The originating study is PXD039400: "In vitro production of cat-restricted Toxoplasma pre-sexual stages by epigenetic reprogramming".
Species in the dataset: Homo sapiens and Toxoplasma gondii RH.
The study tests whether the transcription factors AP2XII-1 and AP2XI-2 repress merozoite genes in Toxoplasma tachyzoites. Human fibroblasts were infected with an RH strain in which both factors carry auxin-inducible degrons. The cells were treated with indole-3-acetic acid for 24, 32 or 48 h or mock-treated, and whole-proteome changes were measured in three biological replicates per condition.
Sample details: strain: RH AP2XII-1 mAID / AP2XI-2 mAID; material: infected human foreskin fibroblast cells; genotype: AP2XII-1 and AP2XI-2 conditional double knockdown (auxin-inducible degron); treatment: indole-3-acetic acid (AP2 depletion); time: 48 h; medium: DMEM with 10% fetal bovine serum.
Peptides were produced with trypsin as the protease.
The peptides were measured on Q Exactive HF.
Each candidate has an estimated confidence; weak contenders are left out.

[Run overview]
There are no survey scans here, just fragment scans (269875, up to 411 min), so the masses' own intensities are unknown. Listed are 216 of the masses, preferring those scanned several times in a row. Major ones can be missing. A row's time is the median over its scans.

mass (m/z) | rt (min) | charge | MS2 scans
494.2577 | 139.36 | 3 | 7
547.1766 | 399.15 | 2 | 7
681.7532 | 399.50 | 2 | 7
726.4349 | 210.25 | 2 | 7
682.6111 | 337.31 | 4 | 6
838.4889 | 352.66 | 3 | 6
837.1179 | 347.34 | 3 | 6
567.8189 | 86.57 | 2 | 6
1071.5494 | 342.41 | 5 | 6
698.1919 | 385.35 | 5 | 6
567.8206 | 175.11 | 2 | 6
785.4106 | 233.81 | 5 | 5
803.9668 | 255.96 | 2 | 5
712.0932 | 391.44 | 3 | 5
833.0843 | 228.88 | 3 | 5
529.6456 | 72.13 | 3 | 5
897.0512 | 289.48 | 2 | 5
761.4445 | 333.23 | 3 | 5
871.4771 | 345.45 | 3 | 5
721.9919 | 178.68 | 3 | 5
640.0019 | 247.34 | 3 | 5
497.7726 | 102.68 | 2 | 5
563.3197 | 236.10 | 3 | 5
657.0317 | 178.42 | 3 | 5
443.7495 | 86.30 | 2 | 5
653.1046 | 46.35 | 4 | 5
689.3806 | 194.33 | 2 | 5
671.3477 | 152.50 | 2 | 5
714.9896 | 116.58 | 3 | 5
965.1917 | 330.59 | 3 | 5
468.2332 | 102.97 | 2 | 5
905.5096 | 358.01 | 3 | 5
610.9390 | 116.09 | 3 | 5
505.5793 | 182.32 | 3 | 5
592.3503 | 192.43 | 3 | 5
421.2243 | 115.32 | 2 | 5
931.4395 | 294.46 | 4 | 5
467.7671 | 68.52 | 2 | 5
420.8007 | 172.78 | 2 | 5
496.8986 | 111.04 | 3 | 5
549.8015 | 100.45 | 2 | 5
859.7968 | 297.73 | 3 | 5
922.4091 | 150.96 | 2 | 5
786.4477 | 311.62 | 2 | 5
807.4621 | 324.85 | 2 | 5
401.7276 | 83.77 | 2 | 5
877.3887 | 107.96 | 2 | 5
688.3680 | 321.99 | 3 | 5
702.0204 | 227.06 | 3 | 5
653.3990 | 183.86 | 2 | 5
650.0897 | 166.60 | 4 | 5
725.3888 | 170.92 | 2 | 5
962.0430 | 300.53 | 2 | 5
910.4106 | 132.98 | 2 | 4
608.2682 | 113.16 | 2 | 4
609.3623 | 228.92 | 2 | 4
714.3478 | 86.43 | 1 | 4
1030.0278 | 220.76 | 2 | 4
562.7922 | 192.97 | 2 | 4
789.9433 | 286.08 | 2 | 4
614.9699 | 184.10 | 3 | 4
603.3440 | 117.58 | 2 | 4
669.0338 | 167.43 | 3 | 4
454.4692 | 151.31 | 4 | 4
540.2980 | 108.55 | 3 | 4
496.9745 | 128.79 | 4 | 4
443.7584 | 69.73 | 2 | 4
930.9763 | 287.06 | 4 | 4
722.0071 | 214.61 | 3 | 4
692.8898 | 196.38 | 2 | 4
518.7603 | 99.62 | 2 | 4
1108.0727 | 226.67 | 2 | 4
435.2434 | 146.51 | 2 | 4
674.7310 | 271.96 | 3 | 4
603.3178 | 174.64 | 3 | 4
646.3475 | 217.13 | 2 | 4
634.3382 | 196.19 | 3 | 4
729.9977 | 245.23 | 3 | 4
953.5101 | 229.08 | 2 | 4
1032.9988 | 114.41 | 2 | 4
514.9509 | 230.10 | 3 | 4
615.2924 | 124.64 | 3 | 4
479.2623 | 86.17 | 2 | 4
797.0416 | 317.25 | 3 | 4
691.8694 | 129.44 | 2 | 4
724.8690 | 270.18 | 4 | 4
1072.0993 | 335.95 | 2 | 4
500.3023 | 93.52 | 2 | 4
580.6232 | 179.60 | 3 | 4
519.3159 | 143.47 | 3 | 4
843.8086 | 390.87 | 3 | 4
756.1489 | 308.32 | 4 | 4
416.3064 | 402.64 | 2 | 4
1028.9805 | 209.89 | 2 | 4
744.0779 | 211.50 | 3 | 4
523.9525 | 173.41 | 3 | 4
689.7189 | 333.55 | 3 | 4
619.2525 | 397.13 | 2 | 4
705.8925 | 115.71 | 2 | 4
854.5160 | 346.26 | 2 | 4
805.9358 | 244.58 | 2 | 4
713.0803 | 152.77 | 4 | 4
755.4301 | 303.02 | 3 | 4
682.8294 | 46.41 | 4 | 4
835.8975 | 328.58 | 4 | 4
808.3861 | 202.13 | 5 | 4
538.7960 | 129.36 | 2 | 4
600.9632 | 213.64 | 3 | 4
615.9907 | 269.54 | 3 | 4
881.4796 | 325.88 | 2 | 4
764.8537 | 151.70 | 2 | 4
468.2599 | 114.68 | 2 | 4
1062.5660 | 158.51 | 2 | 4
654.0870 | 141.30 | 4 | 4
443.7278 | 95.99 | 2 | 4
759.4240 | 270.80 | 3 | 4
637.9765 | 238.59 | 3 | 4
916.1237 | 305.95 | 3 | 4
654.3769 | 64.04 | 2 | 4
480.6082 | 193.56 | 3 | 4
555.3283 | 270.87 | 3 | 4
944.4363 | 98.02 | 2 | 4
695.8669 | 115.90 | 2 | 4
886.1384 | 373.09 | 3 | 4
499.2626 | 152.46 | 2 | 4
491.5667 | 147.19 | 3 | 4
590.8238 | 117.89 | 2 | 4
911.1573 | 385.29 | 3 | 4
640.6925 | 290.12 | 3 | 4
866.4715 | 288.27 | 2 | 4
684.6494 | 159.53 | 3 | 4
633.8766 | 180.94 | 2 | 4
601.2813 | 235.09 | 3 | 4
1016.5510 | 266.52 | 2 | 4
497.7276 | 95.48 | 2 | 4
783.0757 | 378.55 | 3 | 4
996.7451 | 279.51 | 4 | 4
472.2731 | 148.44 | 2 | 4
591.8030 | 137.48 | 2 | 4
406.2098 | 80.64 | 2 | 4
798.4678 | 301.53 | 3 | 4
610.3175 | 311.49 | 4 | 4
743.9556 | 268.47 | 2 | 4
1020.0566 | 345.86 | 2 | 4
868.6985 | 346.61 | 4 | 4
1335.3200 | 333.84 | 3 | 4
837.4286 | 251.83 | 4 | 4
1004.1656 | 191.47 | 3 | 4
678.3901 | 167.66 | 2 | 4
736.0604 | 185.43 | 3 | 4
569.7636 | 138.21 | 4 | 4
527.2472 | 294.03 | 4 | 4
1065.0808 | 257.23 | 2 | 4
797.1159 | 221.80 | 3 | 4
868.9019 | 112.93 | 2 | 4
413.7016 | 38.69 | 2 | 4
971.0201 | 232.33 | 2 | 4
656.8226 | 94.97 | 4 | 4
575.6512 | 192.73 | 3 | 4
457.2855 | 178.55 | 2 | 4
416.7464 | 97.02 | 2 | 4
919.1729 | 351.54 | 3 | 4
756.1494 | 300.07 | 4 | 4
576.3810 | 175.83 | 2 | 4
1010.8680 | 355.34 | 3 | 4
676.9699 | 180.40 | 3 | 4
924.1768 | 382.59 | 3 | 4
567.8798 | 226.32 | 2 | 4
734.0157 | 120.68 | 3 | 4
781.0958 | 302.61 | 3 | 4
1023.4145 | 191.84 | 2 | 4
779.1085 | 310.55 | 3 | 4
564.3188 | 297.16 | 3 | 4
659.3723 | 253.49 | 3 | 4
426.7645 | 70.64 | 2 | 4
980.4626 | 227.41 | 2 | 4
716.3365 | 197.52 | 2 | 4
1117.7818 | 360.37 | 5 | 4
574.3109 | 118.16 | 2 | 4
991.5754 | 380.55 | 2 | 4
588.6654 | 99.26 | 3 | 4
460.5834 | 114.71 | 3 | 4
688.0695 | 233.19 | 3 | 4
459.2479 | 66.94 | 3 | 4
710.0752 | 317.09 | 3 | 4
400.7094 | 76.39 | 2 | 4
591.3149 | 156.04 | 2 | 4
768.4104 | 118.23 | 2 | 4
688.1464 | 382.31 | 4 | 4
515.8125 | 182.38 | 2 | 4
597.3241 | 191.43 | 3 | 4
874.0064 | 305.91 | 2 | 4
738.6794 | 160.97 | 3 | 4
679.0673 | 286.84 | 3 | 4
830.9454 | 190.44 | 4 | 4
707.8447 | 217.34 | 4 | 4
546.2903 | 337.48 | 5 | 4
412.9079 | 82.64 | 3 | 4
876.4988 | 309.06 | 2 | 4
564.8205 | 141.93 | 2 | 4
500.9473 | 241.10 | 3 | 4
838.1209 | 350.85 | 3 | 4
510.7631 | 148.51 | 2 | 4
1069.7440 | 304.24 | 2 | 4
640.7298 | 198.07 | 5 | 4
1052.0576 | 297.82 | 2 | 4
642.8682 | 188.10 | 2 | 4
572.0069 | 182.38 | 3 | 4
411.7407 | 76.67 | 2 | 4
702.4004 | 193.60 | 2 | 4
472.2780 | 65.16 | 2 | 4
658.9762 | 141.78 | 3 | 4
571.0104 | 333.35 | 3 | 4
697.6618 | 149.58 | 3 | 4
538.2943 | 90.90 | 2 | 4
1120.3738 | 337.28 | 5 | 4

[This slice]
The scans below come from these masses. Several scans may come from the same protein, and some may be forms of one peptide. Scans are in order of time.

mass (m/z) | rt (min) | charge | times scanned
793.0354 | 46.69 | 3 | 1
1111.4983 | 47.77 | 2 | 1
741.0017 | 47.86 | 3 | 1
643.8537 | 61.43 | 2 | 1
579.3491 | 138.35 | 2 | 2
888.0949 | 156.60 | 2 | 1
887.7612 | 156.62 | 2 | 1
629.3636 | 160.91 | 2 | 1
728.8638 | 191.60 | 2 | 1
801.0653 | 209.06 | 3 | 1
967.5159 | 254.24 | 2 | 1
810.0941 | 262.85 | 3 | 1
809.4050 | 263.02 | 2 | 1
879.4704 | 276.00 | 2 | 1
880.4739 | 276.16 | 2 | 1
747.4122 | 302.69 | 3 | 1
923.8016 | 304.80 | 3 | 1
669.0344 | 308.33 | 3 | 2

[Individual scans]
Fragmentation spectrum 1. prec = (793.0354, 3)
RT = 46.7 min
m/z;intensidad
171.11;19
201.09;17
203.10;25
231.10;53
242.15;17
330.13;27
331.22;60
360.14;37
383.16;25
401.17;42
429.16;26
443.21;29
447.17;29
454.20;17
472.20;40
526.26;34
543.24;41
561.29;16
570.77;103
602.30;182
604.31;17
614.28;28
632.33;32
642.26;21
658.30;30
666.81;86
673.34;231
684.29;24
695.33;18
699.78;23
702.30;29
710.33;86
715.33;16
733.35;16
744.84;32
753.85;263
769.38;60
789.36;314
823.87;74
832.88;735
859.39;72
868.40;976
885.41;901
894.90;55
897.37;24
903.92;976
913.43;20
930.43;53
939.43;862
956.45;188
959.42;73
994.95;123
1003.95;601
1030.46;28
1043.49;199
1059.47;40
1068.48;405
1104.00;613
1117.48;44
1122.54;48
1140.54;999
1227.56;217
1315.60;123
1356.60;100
Ion assignments: 171.11 is b2; 201.09 is int(AE); 203.10 is int(ET-CO); 231.10 is int(ET); 242.15 is b3; 330.13 is int(AEE); 331.22 is y2; 360.14 is int(EET); 401.17 is int(AAEE); 604.31 is y5; 658.30 is y13-NH3++; 666.81 is y13++; 695.33 is b8-H2O; 710.33 is y14++; 744.84 is y15-H2O++; 753.85 is y15++; 789.36 is y16++; 823.87 is y17-H2O++; 832.88 is y17++; 859.39 is y18-H2O++; 868.40 is y18++; 894.90 is y19-H2O++; 903.92 is y19++; 930.43 is y20-H2O++; 939.43 is y20++; 959.42 is y9-NH3; 994.95 is y21-H2O++; 1003.95 is y21++; 1030.46 is y10-NH3; 1059.47 is y22-H2O++; 1068.48 is y22++; 1104.00 is y23++; 1117.48 is y11-NH3; 1315.60 is y13-NH3
Leading candidate: VAAEEAAASASSPTSAGGEETGDRR
ID confidence: 0.99

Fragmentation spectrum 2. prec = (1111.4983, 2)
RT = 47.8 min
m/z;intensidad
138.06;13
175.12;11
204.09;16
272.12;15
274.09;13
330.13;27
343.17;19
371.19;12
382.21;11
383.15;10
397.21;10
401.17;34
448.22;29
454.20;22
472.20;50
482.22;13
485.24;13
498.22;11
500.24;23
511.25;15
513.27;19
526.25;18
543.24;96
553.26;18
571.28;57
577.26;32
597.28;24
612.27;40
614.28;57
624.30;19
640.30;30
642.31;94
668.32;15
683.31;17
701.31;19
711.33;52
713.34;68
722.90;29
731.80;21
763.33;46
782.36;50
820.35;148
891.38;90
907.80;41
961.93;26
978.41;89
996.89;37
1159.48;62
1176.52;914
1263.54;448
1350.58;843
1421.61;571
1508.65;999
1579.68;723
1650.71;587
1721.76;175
Ion assignments: 175.12 is y1; 272.12 is int(AAE); 330.13 is int(AEE); 371.19 is b4; 401.17 is int(AAEE); 448.22 is y4; 482.22 is b5-H2O; 500.24 is b5; 553.26 is b6-H2O; 571.28 is b6; 577.26 is y5; 624.30 is b7-H2O; 642.31 is b7; 713.34 is b8; 763.33 is y7; 782.36 is b9-H2O; 820.35 is y8; 891.38 is y9; 978.41 is y10; 1159.48 is y12-NH3; 1176.52 is y12; 1263.54 is y13; 1350.58 is y14; 1421.61 is y15; 1508.65 is y16; 1579.68 is y17; 1650.71 is y18; 1721.76 is y19
Leading candidate: VAAEEAAASASSPTSAGGEETGDR isolated at M+1
ID confidence: 0.99

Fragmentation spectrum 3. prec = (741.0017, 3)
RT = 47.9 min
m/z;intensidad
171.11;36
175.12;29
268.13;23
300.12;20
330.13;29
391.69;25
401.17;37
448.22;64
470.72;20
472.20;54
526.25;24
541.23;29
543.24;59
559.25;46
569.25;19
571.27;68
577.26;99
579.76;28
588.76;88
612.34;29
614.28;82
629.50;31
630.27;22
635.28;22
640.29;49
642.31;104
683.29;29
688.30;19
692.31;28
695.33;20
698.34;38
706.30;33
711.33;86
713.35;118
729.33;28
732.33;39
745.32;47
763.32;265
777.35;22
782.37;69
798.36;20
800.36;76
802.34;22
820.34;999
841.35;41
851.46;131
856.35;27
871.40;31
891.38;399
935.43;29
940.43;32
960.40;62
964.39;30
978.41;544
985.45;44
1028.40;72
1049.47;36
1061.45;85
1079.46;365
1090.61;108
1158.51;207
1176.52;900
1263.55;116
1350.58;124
Compared with scan 1, the neutral mass is about 156.10 Da lighter. The peaks in common include that scan's b2. Shifted by that mass, divided by the ion's charge: scan 1's y2 to 175.12 (y1 here), y5 to 448.22 (y4 here), y13++ to 588.76 (y12++ here).
Ion assignments: 171.11 is b2; 175.12 is y1; 330.13 is int(AEE); 401.17 is int(AAEE); 448.22 is y4; 559.25 is y5-H2O; 571.27 is b6; 577.26 is y5; 579.76 is y12-H2O++; 588.76 is y12++; 642.31 is b7; 688.30 is y6-H2O; 695.33 is b8-H2O; 706.30 is y6; 713.35 is b8; 763.32 is y7; 782.37 is b9-H2O; 802.34 is y8-H2O; 820.34 is y8; 891.38 is y9; 940.43 is b11-H2O; 960.40 is y10-H2O; 978.41 is y10; 1079.46 is y11; 1158.51 is y12-H2O; 1176.52 is y12; 1263.55 is y13; 1350.58 is y14
Leading candidate: VAAEEAAASASSPTSAGGEETGDR
ID confidence: 0.99

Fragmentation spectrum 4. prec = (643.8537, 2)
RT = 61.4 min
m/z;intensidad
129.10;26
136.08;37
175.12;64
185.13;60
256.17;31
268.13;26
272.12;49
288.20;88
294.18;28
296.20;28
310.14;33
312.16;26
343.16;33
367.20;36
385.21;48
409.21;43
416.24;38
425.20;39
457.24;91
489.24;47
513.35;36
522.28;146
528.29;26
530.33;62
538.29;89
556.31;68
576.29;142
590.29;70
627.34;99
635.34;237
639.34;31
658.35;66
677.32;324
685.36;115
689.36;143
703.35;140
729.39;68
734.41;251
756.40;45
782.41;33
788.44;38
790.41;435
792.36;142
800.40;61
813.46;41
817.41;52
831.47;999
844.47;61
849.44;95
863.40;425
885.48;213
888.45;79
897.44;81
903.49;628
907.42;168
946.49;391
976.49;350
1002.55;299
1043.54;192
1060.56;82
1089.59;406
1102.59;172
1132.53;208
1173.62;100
Ion assignments: 129.10 is y1-H2O; 136.08 is immonium Y; 185.13 is b2; 256.17 is b3; 272.12 is int(AAE); 294.18 is int(PPV); 343.16 is int(AAEA); 367.20 is b4-H2O; 385.21 is b4; 416.24 is y7++; 457.24 is int(PPVY); 538.29 is y4; 556.31 is int(PPVYV); 635.34 is precursor-NH3++; 685.36 is int(PPVYVE); 734.41 is y6; 813.46 is y7-H2O; 831.47 is y7; 885.48 is y8-NH3; 1102.59 is y10; 1173.62 is y11
Leading candidate: IAAEAPPVYVEK
ID confidence: 0.99

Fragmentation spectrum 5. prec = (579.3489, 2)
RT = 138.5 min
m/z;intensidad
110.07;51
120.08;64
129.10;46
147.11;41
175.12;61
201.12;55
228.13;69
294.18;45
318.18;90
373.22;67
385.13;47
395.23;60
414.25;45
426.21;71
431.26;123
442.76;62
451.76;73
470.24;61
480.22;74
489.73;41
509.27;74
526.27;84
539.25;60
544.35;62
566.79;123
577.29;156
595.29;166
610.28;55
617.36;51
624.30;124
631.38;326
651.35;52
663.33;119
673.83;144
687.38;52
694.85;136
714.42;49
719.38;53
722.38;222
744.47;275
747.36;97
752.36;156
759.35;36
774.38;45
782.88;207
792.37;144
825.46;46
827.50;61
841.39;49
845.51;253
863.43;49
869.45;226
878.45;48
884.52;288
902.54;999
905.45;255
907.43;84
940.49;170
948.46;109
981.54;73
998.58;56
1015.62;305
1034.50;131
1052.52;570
Ion assignments: 129.10 is y1-H2O; 147.11 is y1; 318.18 is y3; 414.25 is y8-H2O++; 431.26 is y4; 442.76 is y9-H2O++; 544.35 is y5; 631.38 is y6; 744.47 is y7; 827.50 is y8-H2O; 845.51 is y8; 884.52 is y9-H2O; 902.54 is y9; 1015.62 is y10
Leading candidate: AALGTLSLLGNK
ID confidence: 0.99

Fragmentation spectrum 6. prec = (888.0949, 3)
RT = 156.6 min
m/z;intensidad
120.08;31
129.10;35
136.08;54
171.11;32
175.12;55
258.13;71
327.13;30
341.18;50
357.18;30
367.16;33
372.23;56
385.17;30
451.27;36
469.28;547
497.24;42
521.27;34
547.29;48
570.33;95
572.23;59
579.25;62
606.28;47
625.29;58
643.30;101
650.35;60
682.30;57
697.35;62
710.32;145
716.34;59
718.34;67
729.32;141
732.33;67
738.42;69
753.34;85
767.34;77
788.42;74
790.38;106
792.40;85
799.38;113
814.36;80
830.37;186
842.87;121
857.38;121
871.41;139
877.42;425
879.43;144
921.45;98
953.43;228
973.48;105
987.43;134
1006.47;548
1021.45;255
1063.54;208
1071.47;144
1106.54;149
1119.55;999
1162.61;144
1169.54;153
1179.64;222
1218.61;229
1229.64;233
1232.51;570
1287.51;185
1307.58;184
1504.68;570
Ion assignments: 120.08 is immonium F; 129.10 is y1-H2O; 171.11 is b2; 357.18 is int(VAGE); 372.23 is y3; 451.27 is y4-H2O; 469.28 is y4; 497.24 is b6-H2O; 570.33 is y5; 625.29 is b8-H2O; 643.30 is b8; 877.42 is y7; 879.43 is y16-NH3++; 1006.47 is y8; 1119.55 is y9; 1218.61 is y10; 1232.51 is b15
Leading candidate: AVAGESGAAN[Deamidated]GSDSGPLVLEFC[Carbamidomethyl]TPPQK isolated at M+2
ID confidence: 0.85
Not ruled out: AVAGESGAANGSDSGPLVLEFC[Carbamidomethyl]TPPQK isolated at M+3 - 0.05
A deamidated peptide is hard to tell from a heavier isotope of the unmodified one.

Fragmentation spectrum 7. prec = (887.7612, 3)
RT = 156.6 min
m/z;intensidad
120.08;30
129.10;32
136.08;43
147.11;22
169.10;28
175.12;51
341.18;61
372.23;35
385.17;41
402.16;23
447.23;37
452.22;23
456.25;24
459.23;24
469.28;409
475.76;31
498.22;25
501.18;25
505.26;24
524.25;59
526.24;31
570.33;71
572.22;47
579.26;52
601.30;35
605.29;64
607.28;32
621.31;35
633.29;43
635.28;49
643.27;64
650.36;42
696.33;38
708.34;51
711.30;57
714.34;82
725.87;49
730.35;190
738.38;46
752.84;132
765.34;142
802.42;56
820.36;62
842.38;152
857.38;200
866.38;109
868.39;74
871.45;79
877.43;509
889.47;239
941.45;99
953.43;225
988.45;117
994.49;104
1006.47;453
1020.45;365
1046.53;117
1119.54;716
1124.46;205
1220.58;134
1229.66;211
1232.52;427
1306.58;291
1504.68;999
Ion assignments: 120.08 is immonium F; 129.10 is y1-H2O; 147.11 is y1; 372.23 is y3; 469.28 is y4; 570.33 is y5; 601.30 is y10-NH3++; 696.33 is b9-H2O; 714.34 is b9; 730.35 is y6; 868.39 is b11-H2O; 877.43 is y7; 988.45 is y8-H2O; 1006.47 is y8; 1119.54 is y9; 1232.52 is b15
Leading candidate: AVAGESGAAN[Deamidated]GSDSGPLVLEFC[Carbamidomethyl]TPPQK isolated at M+1
ID confidence: 0.80
Not ruled out: AVAGESGAANGSDSGPLVLEFC[Carbamidomethyl]TPPQK isolated at M+2 - 0.10
A deamidated peptide is hard to tell from a heavier isotope of the unmodified one.

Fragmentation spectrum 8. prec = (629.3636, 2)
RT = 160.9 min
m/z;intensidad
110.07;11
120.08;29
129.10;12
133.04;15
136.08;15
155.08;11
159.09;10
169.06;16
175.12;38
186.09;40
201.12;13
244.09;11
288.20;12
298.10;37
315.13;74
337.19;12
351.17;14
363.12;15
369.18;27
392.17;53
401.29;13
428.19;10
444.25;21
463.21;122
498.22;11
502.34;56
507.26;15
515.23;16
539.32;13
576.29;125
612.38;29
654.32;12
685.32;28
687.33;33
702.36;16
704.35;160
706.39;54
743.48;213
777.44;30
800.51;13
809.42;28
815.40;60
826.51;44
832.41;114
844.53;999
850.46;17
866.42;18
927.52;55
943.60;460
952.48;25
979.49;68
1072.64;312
Ion assignments: 169.06 is b2-NH3; 175.12 is y1; 186.09 is b2; 201.12 is int(VT); 244.09 is int(NE); 288.20 is y2; 298.10 is b3-NH3; 315.13 is b3; 401.29 is y3; 444.25 is int(TLQT); 498.22 is b5-NH3; 502.34 is y4; 743.48 is y6; 826.51 is y7-H2O; 844.53 is y7; 943.60 is y8; 1072.64 is y9
Leading candidate: ANEVTLQTLLR
ID confidence: 0.99
Probable co-eluting peptide: AMC[Carbamidomethyl]PGISSTFQQLAGC[Carbamidomethyl]R (3+, m/z 628.63): 363.12 is b3; 392.17 is y3; 463.21 is y4; 576.29 is y5; 704.35 is y6; 832.41 is y7

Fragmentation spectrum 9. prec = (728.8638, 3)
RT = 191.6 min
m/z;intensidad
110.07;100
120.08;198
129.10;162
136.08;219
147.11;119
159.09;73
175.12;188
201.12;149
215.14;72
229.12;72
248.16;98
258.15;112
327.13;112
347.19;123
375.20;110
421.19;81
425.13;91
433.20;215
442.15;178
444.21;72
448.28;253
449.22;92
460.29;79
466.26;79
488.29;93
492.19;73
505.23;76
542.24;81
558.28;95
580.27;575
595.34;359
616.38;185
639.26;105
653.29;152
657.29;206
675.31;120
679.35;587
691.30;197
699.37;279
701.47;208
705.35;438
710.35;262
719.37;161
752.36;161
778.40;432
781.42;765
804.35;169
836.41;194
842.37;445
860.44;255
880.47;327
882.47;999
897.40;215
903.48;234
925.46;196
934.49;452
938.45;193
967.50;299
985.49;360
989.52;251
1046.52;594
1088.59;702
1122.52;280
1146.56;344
Ion assignments: -
Leading candidate: not identified

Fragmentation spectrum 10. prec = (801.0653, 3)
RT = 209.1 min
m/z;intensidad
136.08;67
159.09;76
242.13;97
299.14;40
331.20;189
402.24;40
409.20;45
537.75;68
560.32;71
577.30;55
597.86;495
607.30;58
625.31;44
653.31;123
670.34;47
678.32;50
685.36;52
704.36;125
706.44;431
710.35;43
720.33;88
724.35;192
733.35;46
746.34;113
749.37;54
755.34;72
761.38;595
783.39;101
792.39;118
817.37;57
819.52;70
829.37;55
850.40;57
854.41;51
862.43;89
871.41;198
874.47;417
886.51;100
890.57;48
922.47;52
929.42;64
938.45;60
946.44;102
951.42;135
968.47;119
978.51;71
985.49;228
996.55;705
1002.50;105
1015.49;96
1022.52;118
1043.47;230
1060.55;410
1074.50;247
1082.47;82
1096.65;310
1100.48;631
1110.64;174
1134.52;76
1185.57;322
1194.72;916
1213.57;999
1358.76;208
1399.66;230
Ion assignments: 159.09 is immonium W; 331.20 is y3; 402.24 is y4; 607.30 is b12++; 625.31 is a6; 653.31 is b6; 704.36 is y7; 724.35 is b7; 761.38 is y8; 871.41 is b8; 874.47 is y9; 985.49 is y10-NH3; 1043.47 is b10; 1082.47 is b11-H2O; 1100.48 is b11; 1185.57 is a12; 1213.57 is b12; 1399.66 is b13
Leading candidate: ALEMAHAFGDGLWQLGSQSAPSK
ID confidence: 0.90

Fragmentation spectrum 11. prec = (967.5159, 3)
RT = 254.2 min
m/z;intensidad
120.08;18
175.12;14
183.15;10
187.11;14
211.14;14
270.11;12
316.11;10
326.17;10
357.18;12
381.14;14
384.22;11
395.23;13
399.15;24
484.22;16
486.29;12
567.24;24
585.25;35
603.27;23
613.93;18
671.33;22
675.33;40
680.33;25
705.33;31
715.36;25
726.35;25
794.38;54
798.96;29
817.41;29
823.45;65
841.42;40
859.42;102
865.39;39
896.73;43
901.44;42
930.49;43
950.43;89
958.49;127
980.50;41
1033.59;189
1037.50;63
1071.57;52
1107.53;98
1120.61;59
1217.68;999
Ion assignments: -
Leading candidate: no peptide assigned

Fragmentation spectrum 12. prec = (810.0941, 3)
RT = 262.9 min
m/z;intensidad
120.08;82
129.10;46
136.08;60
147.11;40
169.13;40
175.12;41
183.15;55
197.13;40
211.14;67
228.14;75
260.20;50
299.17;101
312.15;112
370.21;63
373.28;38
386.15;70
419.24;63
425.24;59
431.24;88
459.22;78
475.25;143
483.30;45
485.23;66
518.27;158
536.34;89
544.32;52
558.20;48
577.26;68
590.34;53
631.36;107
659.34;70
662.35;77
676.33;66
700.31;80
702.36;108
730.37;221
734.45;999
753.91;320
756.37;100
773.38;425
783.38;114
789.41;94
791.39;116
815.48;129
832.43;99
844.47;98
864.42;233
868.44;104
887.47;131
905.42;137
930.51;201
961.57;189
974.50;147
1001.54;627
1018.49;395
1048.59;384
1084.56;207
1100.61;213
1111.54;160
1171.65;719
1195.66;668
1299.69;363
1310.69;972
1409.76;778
Ion assignments: 120.08 is immonium F; 129.10 is y1-H2O; 147.11 is y1; 228.14 is b2; 299.17 is b3; 370.21 is b4; 431.24 is y3; 483.30 is b5; 518.27 is y4; 631.36 is y5; 815.48 is y7; 864.42 is y17-H2O++; 930.51 is y8; 1001.54 is y9; 1100.61 is y10; 1111.54 is b11-H2O; 1171.65 is y11; 1299.69 is y13
Leading candidate: VQAAISIQGNM[Oxidation]GAAVADALISHFK
ID confidence: 0.99

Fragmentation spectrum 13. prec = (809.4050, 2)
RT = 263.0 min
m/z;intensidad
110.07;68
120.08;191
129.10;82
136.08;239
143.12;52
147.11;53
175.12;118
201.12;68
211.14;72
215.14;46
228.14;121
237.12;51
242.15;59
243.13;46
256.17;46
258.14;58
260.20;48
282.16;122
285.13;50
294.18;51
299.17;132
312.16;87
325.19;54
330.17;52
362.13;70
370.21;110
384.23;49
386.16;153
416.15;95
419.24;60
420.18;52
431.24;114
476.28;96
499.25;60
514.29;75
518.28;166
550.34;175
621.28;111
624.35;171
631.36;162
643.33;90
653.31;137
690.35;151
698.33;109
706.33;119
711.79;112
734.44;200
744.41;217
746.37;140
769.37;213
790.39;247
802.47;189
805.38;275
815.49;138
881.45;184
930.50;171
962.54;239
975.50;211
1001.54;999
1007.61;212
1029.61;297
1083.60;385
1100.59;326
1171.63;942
Against scan 12, this peptide measures about 810.47 Da lighter. Shared peaks include scan 12's y3, y4, y5, y7, y8, y9, y10 and y11.
Ion assignments: 110.07 is immonium H; 120.08 is immonium F; 129.10 is y1-H2O; 147.11 is y1; 242.15 is int(AAV); 294.18 is y2; 299.17 is int(GAAV); 431.24 is y3; 518.28 is y4; 631.36 is y5; 815.49 is y7; 930.50 is y8; 1001.54 is y9; 1083.60 is y10-NH3; 1100.59 is y10; 1171.63 is y11
Leading candidate: GNM[Oxidation]GAAVADALISHFK
ID confidence: 0.99

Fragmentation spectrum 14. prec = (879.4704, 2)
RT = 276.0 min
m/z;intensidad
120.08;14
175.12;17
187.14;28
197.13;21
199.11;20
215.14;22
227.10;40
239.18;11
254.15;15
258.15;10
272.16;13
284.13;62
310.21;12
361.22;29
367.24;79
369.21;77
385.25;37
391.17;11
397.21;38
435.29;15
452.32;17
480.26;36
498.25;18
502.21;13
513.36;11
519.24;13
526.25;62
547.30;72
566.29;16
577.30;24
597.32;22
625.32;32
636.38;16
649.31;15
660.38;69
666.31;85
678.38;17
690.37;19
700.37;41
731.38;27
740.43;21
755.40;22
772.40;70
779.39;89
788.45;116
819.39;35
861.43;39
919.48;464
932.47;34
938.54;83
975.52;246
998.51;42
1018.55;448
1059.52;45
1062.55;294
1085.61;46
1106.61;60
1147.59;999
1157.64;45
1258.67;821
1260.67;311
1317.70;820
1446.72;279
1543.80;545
Ion assignments: 175.12 is y1; 187.14 is a2; 197.13 is b2-H2O; 199.11 is int(PE-CO); 215.14 is b2; 227.10 is int(PE); 284.13 is int(PEG); 361.22 is y3; 397.21 is int(LPEG); 498.25 is b5; 526.25 is int(PEGIE); 547.30 is y4; 625.32 is int(PEGIEV); 660.38 is y5; 772.40 is y13++; 788.45 is y6; 919.48 is y7; 1018.55 is y8; 1147.59 is y9; 1260.67 is y10; 1317.70 is y11; 1446.72 is y12; 1543.80 is y13
Leading candidate: TLPEGIEVMQLWSVR
ID confidence: 0.99
Probable co-eluting peptide: GLLTLPVSPVLFQDEK (2+, m/z 878.50): 385.25 is b4; 519.24 is y4; 666.31 is y5; 779.39 is y6; 975.52 is y8; 1062.55 is y9; 1258.67 is y11

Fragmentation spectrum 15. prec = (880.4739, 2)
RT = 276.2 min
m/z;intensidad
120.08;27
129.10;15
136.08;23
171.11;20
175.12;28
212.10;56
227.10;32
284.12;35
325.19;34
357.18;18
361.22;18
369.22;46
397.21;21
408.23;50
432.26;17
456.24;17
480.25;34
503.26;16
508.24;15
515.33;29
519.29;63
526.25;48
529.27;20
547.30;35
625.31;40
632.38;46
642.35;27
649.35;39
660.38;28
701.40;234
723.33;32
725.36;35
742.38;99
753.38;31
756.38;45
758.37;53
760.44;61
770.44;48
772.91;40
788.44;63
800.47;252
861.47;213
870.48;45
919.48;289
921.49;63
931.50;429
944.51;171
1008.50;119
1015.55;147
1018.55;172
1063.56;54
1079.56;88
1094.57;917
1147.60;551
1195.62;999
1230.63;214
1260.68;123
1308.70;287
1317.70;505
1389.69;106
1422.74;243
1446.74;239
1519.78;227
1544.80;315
Ion assignments: 175.12 is y1; 284.12 is int(PEG); 361.22 is y3; 397.21 is int(LPEG); 480.25 is b5-H2O; 526.25 is int(PEGIE); 547.30 is y4; 660.38 is y5; 770.44 is y6-H2O; 788.44 is y6; 870.48 is precursor-H2O++; 919.48 is y7; 1018.55 is y8; 1147.60 is y9; 1260.68 is y10; 1317.70 is y11; 1446.74 is y12
Leading candidate: TLPEGIEVMQLWSVR isolated at M+2
ID confidence: 0.99

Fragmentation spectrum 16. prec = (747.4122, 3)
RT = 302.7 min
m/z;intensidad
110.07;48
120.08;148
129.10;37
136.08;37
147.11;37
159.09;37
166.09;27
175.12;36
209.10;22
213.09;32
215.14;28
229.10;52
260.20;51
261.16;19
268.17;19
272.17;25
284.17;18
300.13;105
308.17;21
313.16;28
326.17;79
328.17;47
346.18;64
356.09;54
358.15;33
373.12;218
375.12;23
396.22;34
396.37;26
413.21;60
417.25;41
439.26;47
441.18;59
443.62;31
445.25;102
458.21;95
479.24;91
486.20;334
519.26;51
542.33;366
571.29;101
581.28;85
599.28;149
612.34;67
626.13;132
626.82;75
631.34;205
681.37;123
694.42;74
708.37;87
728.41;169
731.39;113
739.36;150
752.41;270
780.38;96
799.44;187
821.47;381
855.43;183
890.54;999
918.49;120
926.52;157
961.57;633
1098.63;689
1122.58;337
Ion assignments: 110.07 is immonium H; 120.08 is immonium F; 129.10 is y1-H2O; 147.11 is y1; 209.10 is int(HA); 213.09 is int(PD); 260.20 is y2; 261.16 is int(FI); 268.17 is int(APV); 308.17 is int(VHA); 326.17 is int(PDL); 328.17 is int(PTF-H2O); 346.18 is int(PTF); 373.12 is b3; 439.26 is int(PDLL); 445.25 is int(PTFV); 458.21 is a4; 486.20 is b4; 571.29 is a5; 581.28 is b5-H2O; 599.28 is b5; 681.37 is int(PTFVVH); 694.42 is y6; 821.47 is y15++; 890.54 is y8; 961.57 is y9; 1098.63 is y10
Leading candidate: C[Carbamidomethyl]PDLLPTFVVHAPVSSFILK
ID confidence: 0.90

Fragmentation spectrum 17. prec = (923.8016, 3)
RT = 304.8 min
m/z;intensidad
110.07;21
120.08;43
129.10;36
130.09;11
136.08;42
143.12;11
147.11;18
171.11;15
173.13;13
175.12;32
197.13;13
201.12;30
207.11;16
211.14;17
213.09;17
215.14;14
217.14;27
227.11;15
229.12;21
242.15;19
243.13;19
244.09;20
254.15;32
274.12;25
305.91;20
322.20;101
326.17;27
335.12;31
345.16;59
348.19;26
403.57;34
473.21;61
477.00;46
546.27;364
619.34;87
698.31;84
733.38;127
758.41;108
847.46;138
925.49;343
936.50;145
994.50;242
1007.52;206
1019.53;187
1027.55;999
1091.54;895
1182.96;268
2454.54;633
Ion assignments: 110.07 is immonium H; 129.10 is y1-H2O; 130.09 is y1-NH3; 147.11 is y1; 274.12 is b2; 345.16 is b3; 348.19 is y3; 473.21 is int(LPM[Oxidation]D); 546.27 is y10++; 619.34 is y6; 847.46 is y8; 936.50 is b8; 994.50 is y9; 1007.52 is b9; 1027.55 is y10-CH4SO; 1091.54 is y10
Leading candidate: LC[Carbamidomethyl]ALEVLHAISDDQLPM[Oxidation]DISALNSK
ID confidence: 0.90

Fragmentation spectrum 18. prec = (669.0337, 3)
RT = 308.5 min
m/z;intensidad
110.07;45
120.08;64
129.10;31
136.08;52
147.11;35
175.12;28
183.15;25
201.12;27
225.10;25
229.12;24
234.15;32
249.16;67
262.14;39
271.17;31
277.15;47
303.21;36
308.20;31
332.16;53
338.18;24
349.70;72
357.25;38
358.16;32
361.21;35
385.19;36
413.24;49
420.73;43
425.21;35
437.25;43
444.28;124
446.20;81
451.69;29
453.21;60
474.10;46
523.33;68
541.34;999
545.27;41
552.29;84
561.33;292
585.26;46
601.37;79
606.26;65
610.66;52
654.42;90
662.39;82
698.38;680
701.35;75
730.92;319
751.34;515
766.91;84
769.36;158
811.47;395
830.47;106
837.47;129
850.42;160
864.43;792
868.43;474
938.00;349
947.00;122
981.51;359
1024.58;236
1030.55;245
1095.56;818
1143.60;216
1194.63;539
Ion assignments: 110.07 is immonium H; 129.10 is y1-H2O; 147.11 is y1; 201.12 is int(SL); 225.10 is int(HS); 262.14 is y2; 332.16 is b2; 338.18 is int(LHS); 349.70 is y6++; 361.21 is y3; 385.19 is b6++; 437.25 is int(HSVL); 446.20 is b3; 545.27 is b4; 561.33 is y5; 662.39 is y12++; 698.38 is y6; 730.92 is y13++; 769.36 is b6; 811.47 is y7; 837.47 is y15++; 850.42 is b7-H2O; 868.43 is b7; 938.00 is y16-NH3++; 981.51 is b8; 1024.58 is y9; 1095.56 is b9; 1194.63 is b10
Leading candidate: IW[Dioxidation]NVHSVLNVLHSLVDK
ID confidence: 0.90

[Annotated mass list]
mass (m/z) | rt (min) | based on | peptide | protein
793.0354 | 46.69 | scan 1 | VAAEEAAASASSPTSAGGEETGDRR | Translation initiation factor sui1 protein (A0A7J6KD74)
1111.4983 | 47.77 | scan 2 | VAAEEAAASASSPTSAGGEETGDR isolated at M+1 | Translation initiation factor sui1 protein (A0A7J6KD74)
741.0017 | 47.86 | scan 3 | VAAEEAAASASSPTSAGGEETGDR | Translation initiation factor sui1 protein (A0A7J6KD74)
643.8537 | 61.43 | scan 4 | IAAEAPPVYVEK | Translation initiation factor sui1 protein (A0A7J6KD74)
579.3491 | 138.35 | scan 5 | AALGTLSLLGNK | Translation initiation factor sui1 protein (A0A7J6KD74)
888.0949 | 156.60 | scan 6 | AVAGESGAAN[Deamidated]GSDSGPLVLEFC[Carbamidomethyl]TPPQK isolated at M+2 | Translation initiation factor sui1 protein (A0A7J6KD74)
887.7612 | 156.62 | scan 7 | AVAGESGAAN[Deamidated]GSDSGPLVLEFC[Carbamidomethyl]TPPQK isolated at M+1 (uncertain) | Translation initiation factor sui1 protein (A0A7J6KD74)
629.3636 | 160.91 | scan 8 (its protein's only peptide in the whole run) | ANEVTLQTLLR | SRS19F (B9QQ19) (rests on one peptide)
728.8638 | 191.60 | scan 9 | unknown | -
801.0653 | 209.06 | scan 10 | ALEMAHAFGDGLWQLGSQSAPSK | Translation initiation factor sui1 protein (A0A7J6KD74)
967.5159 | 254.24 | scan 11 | unknown | -
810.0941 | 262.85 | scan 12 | VQAAISIQGNM[Oxidation]GAAVADALISHFK | Translation initiation factor sui1 protein (A0A7J6KD74)
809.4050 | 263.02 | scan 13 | GNM[Oxidation]GAAVADALISHFK | Translation initiation factor sui1 protein (A0A7J6KD74)
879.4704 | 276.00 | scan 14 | TLPEGIEVMQLWSVR | Translation initiation factor sui1 protein (A0A7J6KD74)
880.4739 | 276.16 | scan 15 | TLPEGIEVMQLWSVR isolated at M+2 | Translation initiation factor sui1 protein (A0A7J6KD74)
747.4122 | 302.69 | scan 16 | C[Carbamidomethyl]PDLLPTFVVHAPVSSFILK | Translation initiation factor sui1 protein (A0A7J6KD74)
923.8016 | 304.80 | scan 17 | LC[Carbamidomethyl]ALEVLHAISDDQLPM[Oxidation]DISALNSK | Translation initiation factor sui1 protein (A0A7J6KD74)
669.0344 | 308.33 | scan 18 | IW[Dioxidation]NVHSVLNVLHSLVDK | EIF3L

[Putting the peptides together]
- Scans 1, 2, 3, 4, 5, 6, 7, 10, 12, 13, 14, 15, 16 and 17: 11 peptides of Translation initiation factor sui1 protein (TGRH88_008630, A0A7J6KD74, Toxoplasma gondii). These scans cover residues 6-17, 109-128, 161-175, 204-226, 359-395, 470-494, 499-525 and 706-729 of its 748 residues.